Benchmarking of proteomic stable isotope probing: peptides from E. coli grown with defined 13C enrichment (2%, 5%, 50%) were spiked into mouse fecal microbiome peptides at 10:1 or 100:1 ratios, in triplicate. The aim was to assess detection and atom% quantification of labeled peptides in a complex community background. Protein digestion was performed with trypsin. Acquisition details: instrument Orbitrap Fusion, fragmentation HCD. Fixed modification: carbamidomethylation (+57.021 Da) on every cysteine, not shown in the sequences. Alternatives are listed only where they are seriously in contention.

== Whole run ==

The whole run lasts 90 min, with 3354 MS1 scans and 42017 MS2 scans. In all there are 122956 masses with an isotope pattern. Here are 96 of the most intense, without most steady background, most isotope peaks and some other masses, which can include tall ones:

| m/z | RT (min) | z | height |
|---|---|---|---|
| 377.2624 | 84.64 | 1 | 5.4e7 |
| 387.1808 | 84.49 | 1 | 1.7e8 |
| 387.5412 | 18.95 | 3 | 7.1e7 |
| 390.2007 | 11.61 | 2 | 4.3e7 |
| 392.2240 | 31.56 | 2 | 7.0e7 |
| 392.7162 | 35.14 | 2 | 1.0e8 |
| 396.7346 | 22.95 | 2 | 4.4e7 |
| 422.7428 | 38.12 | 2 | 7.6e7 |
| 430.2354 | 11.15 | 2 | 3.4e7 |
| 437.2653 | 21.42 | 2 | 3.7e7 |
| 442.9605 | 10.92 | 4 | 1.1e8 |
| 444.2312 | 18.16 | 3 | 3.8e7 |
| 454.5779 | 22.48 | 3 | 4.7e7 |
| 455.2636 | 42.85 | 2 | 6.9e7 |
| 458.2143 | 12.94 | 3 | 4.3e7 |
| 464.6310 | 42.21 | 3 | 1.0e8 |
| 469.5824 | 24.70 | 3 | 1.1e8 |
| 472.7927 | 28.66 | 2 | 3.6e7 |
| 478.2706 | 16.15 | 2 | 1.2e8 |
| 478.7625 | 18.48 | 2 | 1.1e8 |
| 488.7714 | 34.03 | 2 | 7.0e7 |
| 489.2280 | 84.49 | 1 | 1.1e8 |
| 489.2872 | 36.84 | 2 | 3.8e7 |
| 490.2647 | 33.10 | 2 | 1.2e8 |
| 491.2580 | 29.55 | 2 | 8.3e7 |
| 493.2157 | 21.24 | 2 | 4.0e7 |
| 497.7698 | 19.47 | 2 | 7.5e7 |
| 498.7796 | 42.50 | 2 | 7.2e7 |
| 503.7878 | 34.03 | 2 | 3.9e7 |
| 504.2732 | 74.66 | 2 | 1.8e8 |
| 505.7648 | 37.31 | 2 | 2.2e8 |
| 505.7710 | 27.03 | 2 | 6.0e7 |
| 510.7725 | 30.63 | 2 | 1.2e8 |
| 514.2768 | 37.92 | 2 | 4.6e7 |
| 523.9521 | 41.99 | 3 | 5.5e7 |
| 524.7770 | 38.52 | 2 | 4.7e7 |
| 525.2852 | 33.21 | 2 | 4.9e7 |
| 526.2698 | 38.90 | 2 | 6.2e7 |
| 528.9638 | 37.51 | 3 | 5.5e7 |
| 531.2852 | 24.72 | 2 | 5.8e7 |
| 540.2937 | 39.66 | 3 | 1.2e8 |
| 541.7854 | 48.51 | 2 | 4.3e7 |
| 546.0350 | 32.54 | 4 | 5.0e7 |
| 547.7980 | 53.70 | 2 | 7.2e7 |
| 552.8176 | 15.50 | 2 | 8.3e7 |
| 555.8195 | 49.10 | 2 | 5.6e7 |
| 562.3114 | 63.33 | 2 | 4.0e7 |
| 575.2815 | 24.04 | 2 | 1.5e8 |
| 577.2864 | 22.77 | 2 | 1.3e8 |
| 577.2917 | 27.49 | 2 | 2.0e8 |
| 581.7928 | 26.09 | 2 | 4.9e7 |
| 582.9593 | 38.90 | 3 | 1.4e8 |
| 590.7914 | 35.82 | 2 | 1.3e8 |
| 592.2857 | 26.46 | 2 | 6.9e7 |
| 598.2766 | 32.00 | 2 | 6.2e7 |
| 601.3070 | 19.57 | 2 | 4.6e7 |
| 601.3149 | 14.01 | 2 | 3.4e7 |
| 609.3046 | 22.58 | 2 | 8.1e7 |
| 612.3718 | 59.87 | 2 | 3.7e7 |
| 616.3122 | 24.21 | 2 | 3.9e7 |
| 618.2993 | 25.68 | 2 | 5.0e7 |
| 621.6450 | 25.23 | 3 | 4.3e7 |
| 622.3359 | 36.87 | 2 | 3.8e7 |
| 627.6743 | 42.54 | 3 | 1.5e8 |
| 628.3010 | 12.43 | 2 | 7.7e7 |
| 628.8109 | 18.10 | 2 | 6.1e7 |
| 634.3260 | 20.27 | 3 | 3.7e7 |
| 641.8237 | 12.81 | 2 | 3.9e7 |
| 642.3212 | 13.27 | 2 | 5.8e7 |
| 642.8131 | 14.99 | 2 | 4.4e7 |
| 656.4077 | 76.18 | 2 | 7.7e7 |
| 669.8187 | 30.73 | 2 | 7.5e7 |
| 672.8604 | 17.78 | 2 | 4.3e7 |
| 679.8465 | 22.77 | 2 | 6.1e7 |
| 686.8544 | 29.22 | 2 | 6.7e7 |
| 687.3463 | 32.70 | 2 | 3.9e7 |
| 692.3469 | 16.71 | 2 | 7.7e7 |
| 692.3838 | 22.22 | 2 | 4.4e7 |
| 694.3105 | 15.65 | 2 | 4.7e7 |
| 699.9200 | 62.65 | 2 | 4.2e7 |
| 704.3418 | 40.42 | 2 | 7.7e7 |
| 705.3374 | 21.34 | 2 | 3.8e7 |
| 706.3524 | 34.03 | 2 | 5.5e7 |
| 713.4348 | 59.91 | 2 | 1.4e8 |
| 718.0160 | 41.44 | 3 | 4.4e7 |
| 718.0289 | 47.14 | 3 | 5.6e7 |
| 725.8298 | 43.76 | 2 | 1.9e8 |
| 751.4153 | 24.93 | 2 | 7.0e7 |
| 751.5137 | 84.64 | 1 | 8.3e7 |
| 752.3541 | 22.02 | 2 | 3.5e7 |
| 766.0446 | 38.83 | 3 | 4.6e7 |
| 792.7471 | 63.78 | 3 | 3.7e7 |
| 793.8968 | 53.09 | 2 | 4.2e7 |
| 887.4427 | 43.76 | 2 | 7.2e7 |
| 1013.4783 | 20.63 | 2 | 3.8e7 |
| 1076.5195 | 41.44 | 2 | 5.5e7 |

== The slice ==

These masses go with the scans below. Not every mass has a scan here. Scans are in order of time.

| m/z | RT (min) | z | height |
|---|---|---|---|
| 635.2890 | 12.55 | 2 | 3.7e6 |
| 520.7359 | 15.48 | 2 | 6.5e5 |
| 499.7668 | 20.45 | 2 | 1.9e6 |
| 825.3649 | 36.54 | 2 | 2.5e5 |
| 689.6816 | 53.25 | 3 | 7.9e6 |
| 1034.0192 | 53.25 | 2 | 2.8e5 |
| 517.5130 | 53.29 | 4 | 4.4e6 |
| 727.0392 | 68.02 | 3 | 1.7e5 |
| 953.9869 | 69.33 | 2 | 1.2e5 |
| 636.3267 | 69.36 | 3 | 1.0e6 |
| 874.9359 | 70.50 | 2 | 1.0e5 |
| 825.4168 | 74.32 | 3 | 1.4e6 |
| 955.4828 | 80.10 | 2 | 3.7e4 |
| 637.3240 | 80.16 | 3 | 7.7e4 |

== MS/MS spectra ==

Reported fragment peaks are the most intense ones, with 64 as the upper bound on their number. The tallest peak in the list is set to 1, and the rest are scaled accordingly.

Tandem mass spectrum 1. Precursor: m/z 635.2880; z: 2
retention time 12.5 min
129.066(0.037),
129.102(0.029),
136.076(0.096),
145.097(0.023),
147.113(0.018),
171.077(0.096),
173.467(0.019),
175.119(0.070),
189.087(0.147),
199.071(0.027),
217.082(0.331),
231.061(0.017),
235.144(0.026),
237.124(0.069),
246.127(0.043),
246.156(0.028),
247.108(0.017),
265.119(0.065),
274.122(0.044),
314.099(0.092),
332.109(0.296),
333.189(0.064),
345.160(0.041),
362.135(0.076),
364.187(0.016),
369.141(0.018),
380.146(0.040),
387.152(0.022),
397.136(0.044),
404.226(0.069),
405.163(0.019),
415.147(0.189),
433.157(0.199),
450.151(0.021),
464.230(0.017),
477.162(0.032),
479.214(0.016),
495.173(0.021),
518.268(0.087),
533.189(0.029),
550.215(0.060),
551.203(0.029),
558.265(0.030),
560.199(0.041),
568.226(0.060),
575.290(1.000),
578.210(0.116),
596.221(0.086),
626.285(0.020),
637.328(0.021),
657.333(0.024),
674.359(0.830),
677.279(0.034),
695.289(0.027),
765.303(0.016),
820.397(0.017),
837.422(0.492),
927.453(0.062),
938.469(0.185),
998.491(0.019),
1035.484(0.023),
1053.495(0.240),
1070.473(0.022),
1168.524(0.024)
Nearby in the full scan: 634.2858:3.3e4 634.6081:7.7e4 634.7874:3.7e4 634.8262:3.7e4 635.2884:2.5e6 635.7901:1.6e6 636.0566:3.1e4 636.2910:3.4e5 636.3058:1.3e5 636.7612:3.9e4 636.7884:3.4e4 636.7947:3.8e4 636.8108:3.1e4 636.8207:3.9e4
Suggested sequence: TDDTYVGNASAR (very strong, 99%)
Explained peaks: imm. Y 136.08, y_1 175.12, a_2 189.09, b_2-H2O 199.07, b_2 217.08, internal DD 231.06, internal TY-CO 237.12, y_2 246.16, internal TY-H2O 247.11, internal TY 265.12, b_3-H2O 314.10, b_3 332.11, y_3 333.19, internal DTY-H2O 362.14, internal TYV 364.19, internal DTY 380.15, y_4 404.23, a_4 405.16, b_4-H2O 415.15, b_4 433.16, internal DTYV 479.21, internal DDTY 495.17, y_5 518.27, y_6-NH3 558.27, a_5 568.23, y_6 575.29, b_5-H2O 578.21, b_5 596.22, precursor-H2O++ 626.29, y_7-NH3 657.33, y_7 674.36, b_6-H2O 677.28, b_6 695.29, y_8-NH3 820.40, y_8 837.42, y_9 938.47, y_10-H2O 1035.48, y_10 1053.50, y_11 1168.52

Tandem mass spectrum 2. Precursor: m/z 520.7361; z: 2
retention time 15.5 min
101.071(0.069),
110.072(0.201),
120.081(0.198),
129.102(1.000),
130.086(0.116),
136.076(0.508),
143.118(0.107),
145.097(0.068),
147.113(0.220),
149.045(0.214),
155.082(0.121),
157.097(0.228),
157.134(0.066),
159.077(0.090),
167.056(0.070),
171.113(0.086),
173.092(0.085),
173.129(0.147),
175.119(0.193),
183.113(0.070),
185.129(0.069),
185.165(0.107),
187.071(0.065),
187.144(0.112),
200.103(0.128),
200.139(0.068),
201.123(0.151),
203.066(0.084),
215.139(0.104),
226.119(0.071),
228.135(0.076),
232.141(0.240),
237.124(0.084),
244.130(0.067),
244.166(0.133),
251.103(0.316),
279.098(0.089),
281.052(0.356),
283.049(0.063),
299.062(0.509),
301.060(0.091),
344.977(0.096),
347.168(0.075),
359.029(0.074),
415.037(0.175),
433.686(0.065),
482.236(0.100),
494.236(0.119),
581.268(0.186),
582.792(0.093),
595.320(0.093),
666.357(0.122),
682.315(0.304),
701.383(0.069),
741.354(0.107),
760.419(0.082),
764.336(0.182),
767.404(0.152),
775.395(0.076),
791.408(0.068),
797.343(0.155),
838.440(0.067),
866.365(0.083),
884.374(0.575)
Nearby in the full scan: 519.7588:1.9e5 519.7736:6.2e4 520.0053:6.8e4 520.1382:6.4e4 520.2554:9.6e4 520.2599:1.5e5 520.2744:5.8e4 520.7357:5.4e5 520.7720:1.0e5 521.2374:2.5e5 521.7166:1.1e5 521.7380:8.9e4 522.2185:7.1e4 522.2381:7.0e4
Suggested sequence: GVSDTSFDGR (very strong, 99%)
Explained peaks: imm. F 120.08, a_2 129.10, b_2 157.10, y_1 175.12, b_3-H2O 226.12, y_2 232.14, b_3 244.13, y_3 347.17, y_8-H2O++ 433.69, y_4 494.24, y_5 581.27, y_6 682.32, y_7 797.34, y_8 884.37
Probably co-isolated: GAAATALYGSR, charge 2, m/z 519.27; its peaks: b_3 200.10, y_4 482.24, y_5 595.32, y_6 666.36, y_7 767.40, y_8 838.44

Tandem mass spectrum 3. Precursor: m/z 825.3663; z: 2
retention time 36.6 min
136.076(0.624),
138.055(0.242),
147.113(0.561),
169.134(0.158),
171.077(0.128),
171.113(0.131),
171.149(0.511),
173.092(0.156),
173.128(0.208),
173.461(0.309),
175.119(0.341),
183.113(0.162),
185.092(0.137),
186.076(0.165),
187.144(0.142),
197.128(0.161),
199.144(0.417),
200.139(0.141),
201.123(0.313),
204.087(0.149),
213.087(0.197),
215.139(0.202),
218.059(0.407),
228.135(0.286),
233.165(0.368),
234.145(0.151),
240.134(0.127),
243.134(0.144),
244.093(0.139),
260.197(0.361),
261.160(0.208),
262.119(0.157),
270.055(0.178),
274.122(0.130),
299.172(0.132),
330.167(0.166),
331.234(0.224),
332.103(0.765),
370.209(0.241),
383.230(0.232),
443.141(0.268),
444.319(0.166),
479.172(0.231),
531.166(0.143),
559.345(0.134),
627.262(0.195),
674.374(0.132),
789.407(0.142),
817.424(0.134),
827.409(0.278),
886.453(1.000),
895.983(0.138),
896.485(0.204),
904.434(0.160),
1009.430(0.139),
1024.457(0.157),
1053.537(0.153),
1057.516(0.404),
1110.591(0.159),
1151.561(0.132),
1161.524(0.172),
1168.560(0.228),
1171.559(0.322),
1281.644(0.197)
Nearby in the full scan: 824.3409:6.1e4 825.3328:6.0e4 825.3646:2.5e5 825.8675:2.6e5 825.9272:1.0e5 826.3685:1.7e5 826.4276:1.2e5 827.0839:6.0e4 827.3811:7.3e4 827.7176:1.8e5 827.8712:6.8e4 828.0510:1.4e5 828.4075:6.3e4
Suggested sequence: CGNFNGNPDDDLALK (very strong, 99%)
Explained peaks: y_1 147.11, b_2 218.06, y_2 260.20, y_3 331.23, b_3 332.10, internal PDDD 443.14, y_4 444.32, b_4 479.17, y_5 559.35, internal PDDDLA 627.26, y_6 674.37, y_7 789.41, y_8 886.45, y_10 1057.52, y_11 1171.56

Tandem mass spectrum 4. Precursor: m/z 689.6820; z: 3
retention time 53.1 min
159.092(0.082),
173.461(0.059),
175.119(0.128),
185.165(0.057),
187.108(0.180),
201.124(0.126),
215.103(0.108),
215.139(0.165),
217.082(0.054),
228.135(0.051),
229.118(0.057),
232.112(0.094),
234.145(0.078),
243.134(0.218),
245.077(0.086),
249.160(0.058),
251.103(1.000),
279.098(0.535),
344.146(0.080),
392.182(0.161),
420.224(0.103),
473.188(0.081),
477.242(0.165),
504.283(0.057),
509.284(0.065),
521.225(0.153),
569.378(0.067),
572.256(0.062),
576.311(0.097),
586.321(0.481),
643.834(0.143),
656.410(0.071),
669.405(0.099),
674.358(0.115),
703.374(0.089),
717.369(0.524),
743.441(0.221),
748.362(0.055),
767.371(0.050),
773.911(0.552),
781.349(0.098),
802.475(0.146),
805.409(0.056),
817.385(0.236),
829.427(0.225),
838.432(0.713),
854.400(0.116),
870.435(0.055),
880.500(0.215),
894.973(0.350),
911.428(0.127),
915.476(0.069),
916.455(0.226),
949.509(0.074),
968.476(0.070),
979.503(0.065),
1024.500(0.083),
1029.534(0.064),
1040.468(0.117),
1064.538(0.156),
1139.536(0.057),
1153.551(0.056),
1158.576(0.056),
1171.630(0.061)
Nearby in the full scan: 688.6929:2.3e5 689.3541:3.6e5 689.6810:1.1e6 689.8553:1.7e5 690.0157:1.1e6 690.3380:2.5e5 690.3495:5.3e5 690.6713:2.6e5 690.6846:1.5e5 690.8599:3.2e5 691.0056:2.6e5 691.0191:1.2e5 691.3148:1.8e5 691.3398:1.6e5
Suggested sequence: DYIEIFDGPHHSSPLIAR (very strong, 99%)
Explained peaks: y_1 175.12, internal IE-CO 215.14, internal IE 243.13, a_2 251.10, b_2 279.10, b_3 392.18, y_9++ 509.28, b_4 521.23, y_5 569.38, y_11++ 586.32, y_12++ 643.83, y_6 656.41, y_13++ 717.37, y_7 743.44, y_14++ 773.91, y_15-H2O++ 829.43, y_15++ 838.43, y_8 880.50, y_16++ 894.97, y_11 1171.63

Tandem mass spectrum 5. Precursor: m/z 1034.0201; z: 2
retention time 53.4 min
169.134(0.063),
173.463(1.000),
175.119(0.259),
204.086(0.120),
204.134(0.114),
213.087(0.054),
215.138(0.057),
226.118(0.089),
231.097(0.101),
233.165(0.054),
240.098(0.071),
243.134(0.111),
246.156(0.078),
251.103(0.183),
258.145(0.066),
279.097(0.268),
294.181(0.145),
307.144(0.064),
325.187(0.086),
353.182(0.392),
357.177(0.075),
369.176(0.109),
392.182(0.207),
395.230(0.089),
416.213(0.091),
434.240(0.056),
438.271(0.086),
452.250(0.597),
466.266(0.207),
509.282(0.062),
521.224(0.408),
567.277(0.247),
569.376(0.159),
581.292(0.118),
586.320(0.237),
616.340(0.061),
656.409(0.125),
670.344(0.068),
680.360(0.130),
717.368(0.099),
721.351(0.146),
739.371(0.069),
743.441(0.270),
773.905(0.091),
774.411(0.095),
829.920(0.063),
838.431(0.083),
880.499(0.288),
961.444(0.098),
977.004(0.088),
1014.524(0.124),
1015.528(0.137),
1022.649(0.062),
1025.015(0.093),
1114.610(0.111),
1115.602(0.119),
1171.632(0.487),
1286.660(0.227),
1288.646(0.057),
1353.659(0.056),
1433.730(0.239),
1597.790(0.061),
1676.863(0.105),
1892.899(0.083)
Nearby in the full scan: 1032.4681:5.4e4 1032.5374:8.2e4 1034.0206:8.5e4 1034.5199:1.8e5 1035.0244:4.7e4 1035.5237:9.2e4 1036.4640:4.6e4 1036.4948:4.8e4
The same neutral mass as scan 4, at another charge and at about the same time. The peaks in common include scan 4's y_7, y_8, y_9++, y_11, y_11++, y_13++, y_14++ and y_15++.
Suggested sequence: DYIEIFDGPHHSSPLIAR (very strong, 99%)
Explained peaks: y_1 175.12, internal IE-CO 215.14, internal IE 243.13, y_2 246.16, a_2 251.10, b_2 279.10, b_3 392.18, y_9++ 509.28, b_4 521.22, y_5 569.38, y_11++ 586.32, y_6 656.41, y_13++ 717.37, y_7 743.44, y_14++ 773.91, y_14++ M+1 774.41, y_15-NH3++ 829.92, y_15++ 838.43, y_8 880.50, precursor-H2O++ 1025.02, y_10 1114.61, y_11 1171.63, y_12 1286.66, y_13 1433.73

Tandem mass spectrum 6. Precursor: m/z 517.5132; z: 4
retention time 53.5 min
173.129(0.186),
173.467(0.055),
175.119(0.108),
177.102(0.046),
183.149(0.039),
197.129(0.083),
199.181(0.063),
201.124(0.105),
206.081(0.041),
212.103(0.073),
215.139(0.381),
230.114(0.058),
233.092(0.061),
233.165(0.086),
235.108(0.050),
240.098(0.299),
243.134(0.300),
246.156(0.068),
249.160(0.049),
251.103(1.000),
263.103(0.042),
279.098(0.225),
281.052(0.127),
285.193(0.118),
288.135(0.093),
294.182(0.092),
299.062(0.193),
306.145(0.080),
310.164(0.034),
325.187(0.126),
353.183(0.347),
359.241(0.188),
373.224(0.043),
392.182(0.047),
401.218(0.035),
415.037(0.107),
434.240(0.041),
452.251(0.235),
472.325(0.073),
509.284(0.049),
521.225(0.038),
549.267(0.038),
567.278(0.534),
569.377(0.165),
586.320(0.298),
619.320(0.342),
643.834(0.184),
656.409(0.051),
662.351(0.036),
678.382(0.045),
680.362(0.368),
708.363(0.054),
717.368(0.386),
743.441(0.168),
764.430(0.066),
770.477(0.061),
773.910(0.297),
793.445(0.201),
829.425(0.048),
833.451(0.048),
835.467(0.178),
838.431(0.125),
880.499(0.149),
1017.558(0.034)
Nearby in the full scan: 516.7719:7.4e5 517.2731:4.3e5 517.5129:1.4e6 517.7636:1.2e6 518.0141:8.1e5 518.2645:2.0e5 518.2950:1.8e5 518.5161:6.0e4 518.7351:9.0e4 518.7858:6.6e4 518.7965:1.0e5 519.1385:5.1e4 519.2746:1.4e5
The same neutral mass as scan 4, at another charge and at about the same time. Shared peaks include scan 4's y_7, y_8, y_9++, y_11++, y_12++, y_13++, y_14++ and y_15++.
Suggested sequence: DYIEIFDGPHHSSPLIAR (very strong, 99%)
Explained peaks: y_1 175.12, internal IE-CO 215.14, internal FD-CO 235.11, internal IE 243.13, y_2 246.16, a_2 251.10, internal FD 263.10, b_2 279.10, y_5++ 285.19, y_3 359.24, b_3 392.18, y_4 472.33, y_9++ 509.28, b_4 521.23, y_5 569.38, y_11++ 586.32, y_12++ 643.83, y_6 656.41, y_13-H2O++ 708.36, y_13++ 717.37, y_7 743.44, y_14++ 773.91, y_15-H2O++ 829.43, y_15++ 838.43, y_8 880.50, y_9 1017.56

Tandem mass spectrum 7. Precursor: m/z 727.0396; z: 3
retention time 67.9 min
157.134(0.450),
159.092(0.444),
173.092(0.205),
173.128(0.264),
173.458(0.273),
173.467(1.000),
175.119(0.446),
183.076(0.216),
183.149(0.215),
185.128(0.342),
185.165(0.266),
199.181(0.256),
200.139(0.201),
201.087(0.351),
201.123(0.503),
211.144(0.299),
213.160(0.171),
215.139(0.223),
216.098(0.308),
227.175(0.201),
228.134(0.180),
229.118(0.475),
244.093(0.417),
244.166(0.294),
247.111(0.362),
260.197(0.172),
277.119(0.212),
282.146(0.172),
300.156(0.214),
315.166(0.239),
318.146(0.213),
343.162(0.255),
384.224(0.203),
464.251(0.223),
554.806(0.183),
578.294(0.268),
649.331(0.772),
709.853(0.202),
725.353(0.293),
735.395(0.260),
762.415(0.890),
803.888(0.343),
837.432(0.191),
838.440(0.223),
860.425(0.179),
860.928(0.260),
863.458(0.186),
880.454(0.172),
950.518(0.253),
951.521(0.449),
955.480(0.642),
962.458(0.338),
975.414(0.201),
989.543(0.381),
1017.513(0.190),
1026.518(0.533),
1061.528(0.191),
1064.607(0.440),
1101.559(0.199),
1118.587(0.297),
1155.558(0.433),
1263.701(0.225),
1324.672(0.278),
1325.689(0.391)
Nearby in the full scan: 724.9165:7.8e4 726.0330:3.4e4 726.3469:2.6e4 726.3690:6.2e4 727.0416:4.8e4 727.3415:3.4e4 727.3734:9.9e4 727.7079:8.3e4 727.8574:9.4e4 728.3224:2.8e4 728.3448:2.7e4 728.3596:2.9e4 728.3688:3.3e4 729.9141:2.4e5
Suggested sequence: EKGDQYGLAVENLLANGPYK (strong, 90%)
Explained peaks: b_3 315.17, y_4 464.25, y_5 578.29, y_6 649.33, y_7 762.42, b_9 962.46, y_9 989.54, b_10 1061.53, y_10-NH3 1101.56, y_10 1118.59

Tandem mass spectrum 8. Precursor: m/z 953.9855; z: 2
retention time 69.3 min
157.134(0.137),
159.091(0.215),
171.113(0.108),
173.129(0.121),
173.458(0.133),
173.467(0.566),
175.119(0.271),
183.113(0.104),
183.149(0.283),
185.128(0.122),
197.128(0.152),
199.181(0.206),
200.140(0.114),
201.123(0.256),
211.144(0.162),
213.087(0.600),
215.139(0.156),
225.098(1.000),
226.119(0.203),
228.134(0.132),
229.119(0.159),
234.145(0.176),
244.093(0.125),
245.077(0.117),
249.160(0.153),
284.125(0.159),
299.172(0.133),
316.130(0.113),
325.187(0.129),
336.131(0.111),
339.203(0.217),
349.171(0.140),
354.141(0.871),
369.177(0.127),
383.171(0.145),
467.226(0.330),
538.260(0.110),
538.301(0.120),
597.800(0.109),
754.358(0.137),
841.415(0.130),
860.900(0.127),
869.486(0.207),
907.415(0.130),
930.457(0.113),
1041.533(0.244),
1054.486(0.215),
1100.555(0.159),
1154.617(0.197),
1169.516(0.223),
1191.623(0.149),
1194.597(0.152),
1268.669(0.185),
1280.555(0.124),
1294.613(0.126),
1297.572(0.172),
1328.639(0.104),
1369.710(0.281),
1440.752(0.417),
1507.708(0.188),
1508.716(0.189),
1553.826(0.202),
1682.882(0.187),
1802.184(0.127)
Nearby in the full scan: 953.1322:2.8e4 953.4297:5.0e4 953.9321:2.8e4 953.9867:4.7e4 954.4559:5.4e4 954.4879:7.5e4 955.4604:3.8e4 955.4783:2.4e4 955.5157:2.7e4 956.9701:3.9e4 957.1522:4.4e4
Suggested sequence: SHEIATNLGDFAISLYR (very strong, 99%)
Explained peaks: y_1 175.12, b_2 225.10, b_3-H2O 336.13, b_3 354.14, b_4 467.23, b_5 538.26, y_4 538.30, y_7 869.49, y_9 1041.53, y_10 1154.62, y_11 1268.67, y_12 1369.71, y_13 1440.75, y_14 1553.83, y_15 1682.88

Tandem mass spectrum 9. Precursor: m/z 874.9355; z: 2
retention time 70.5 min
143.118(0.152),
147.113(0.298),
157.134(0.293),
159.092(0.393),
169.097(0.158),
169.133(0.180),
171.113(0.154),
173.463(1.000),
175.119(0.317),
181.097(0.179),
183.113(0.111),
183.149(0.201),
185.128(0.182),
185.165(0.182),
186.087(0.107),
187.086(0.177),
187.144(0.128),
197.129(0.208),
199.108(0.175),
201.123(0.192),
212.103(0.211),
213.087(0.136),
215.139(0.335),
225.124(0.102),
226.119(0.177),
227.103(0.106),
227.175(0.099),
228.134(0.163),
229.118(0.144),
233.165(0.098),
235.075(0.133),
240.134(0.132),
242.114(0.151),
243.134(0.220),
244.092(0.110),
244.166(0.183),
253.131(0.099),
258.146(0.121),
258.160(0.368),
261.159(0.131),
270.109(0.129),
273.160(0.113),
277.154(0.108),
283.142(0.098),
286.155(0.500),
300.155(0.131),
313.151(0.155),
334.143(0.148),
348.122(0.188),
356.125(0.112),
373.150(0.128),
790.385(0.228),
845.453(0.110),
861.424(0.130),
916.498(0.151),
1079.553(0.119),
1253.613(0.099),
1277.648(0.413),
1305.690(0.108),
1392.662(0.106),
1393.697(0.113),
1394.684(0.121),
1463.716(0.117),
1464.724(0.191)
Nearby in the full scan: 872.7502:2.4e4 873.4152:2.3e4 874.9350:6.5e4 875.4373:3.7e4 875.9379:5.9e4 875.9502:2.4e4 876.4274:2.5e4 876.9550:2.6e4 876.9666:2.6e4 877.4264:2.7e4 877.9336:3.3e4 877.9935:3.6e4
Suggested sequence: VWAN[+0.9840]PTYANEVLGWK (very strong, 99%)
Explained peaks: y_1 147.11, imm. W 159.09, a_2 258.16, b_2 286.16, internal WAN[+0.9840] 373.15, y_7 845.45, y_8 916.50, y_9 1079.55, y_11 1277.65, y_13 1463.72, y_13 M+1 1464.72

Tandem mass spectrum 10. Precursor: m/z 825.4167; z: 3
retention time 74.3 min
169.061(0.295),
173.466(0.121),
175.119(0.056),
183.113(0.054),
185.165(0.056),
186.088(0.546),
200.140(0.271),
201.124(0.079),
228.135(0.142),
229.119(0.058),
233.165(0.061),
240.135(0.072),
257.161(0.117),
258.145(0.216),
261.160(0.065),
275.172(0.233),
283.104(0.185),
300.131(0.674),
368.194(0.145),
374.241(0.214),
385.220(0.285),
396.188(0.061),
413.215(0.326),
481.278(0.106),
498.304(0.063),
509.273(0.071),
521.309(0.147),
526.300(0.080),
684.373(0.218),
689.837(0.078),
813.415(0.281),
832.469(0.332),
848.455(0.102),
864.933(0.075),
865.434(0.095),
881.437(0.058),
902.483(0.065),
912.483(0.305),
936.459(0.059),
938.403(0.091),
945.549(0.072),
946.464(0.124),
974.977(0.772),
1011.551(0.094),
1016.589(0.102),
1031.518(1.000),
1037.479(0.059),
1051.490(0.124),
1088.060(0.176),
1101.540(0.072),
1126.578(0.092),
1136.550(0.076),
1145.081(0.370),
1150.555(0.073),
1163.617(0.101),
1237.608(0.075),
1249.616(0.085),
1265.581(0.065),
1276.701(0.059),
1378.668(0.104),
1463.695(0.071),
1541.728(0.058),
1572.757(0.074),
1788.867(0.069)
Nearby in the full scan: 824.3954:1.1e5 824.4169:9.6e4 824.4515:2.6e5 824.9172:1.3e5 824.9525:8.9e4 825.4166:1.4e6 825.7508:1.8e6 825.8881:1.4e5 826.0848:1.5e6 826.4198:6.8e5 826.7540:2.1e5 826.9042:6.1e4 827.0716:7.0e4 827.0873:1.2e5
Suggested sequence: GQNILGYRPYADDVVEYFVQK (very strong, 99%)
Explained peaks: b_2-NH3 169.06, b_2 186.09, internal NI-CO 200.14, internal VE-CO 201.12, internal NI 228.14, internal VE 229.12, y_2-H2O 257.16, y_2-NH3 258.15, y_4++ 261.16, y_2 275.17, b_3-NH3 283.10, b_3 300.13, y_3 374.24, a_4 385.22, b_4-NH3 396.19, b_4 413.22, a_5 498.30, b_5-NH3 509.27, y_4 521.31, b_5 526.30, y_5 684.37, y_6 813.42, y_14++ 864.93, y_14++ M+1 865.43, b_8 902.48, y_7 912.48, y_15++ 946.46, y_16++ 974.98, y_8 1011.55, y_17++ 1031.52, y_18++ 1088.06, y_9 1126.58, y_19++ 1145.08, b_13 1463.70, y_13 1572.76

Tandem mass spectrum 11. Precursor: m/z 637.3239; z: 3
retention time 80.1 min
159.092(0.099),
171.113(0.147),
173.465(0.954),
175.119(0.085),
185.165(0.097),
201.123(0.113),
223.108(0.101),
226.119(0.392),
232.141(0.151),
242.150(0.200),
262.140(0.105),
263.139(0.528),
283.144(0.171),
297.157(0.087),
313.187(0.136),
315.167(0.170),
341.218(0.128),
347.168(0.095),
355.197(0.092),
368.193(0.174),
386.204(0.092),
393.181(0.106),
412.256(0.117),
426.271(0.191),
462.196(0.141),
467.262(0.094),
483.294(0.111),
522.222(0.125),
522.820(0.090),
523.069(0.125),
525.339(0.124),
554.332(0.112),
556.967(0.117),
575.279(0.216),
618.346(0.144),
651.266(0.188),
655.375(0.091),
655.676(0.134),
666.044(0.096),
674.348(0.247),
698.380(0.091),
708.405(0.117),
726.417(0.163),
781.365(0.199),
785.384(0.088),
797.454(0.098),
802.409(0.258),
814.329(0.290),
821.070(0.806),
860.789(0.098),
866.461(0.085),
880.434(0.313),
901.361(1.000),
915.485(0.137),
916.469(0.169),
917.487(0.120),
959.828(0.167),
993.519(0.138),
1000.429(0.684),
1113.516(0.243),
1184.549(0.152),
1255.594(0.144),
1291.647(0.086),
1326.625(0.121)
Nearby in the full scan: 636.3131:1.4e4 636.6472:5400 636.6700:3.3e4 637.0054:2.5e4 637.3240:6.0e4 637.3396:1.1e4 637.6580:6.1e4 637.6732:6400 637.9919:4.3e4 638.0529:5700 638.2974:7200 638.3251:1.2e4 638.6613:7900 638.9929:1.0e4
Suggested sequence: GSVAAVVAAALVSYEEMDK (very strong, 99%)
Explained peaks: b_3-H2O 226.12, internal VAA 242.15, y_2 262.14, b_4-H2O 297.16, internal VAAA 313.19, b_4 315.17, internal VAAV 341.22, b_5-H2O 368.19, b_5 386.20, y_3 393.18, b_6-H2O 467.26, y_4 522.22, y_5 651.27, b_8 655.38, b_9-H2O 708.41, b_9 726.42, b_10 797.45, y_6 814.33, y_7 901.36, y_8 1000.43, y_9 1113.52, y_10 1184.55, y_11 1255.59, y_12 1326.63

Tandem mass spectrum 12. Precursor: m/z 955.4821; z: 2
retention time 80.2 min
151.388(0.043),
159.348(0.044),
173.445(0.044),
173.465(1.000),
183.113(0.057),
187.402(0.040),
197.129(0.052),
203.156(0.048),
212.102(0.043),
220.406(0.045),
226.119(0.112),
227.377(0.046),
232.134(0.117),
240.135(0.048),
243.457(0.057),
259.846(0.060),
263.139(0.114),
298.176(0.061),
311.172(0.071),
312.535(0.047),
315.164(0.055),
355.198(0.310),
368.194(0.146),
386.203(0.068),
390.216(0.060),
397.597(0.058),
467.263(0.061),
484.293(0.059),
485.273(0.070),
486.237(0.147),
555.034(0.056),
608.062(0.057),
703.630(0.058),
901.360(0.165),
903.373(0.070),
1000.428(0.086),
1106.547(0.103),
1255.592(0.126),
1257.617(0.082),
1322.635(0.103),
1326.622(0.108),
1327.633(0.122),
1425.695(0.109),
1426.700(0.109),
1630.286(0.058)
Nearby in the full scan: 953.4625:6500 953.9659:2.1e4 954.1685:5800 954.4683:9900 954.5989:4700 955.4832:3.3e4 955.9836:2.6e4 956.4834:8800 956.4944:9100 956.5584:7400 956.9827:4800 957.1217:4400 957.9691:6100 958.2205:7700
Same neutral mass as scan 11, in a different charge state and at about the same time. The peaks in common include scan 11's b_4, b_5, y_7, y_8, y_11 and y_12.
Suggested sequence: GSVAAVVAAALVSYEEMDK (strong, 90%)
Explained peaks: b_3-H2O 226.12, b_4 315.16, b_5-H2O 368.19, b_5 386.20, b_6-H2O 467.26, b_6 485.27, y_7 901.36, y_8 1000.43, y_11 1255.59, y_12 1326.62, y_12 M+1 1327.63, y_13 1425.70, y_13 M+1 1426.70

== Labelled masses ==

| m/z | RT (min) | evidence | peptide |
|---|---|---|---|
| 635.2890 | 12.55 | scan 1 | TDDTYVGNASAR |
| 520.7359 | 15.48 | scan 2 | GVSDTSFDGR |
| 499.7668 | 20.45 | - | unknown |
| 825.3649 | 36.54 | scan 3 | CGNFNGNPDDDLALK |
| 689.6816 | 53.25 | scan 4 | DYIEIFDGPHHSSPLIAR |
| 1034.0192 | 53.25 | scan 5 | DYIEIFDGPHHSSPLIAR |
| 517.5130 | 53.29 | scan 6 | DYIEIFDGPHHSSPLIAR |
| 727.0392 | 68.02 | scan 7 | EKGDQYGLAVENLLANGPYK |
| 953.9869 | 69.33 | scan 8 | SHEIATNLGDFAISLYR |
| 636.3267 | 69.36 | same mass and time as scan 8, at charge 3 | SHEIATNLGDFAISLYR |
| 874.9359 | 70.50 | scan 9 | VWAN[+0.9840]PTYANEVLGWK |
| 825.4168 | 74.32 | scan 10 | GQNILGYRPYADDVVEYFVQK |
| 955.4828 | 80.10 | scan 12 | GSVAAVVAAALVSYEEMDK |
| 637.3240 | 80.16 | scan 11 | GSVAAVVAAALVSYEEMDK |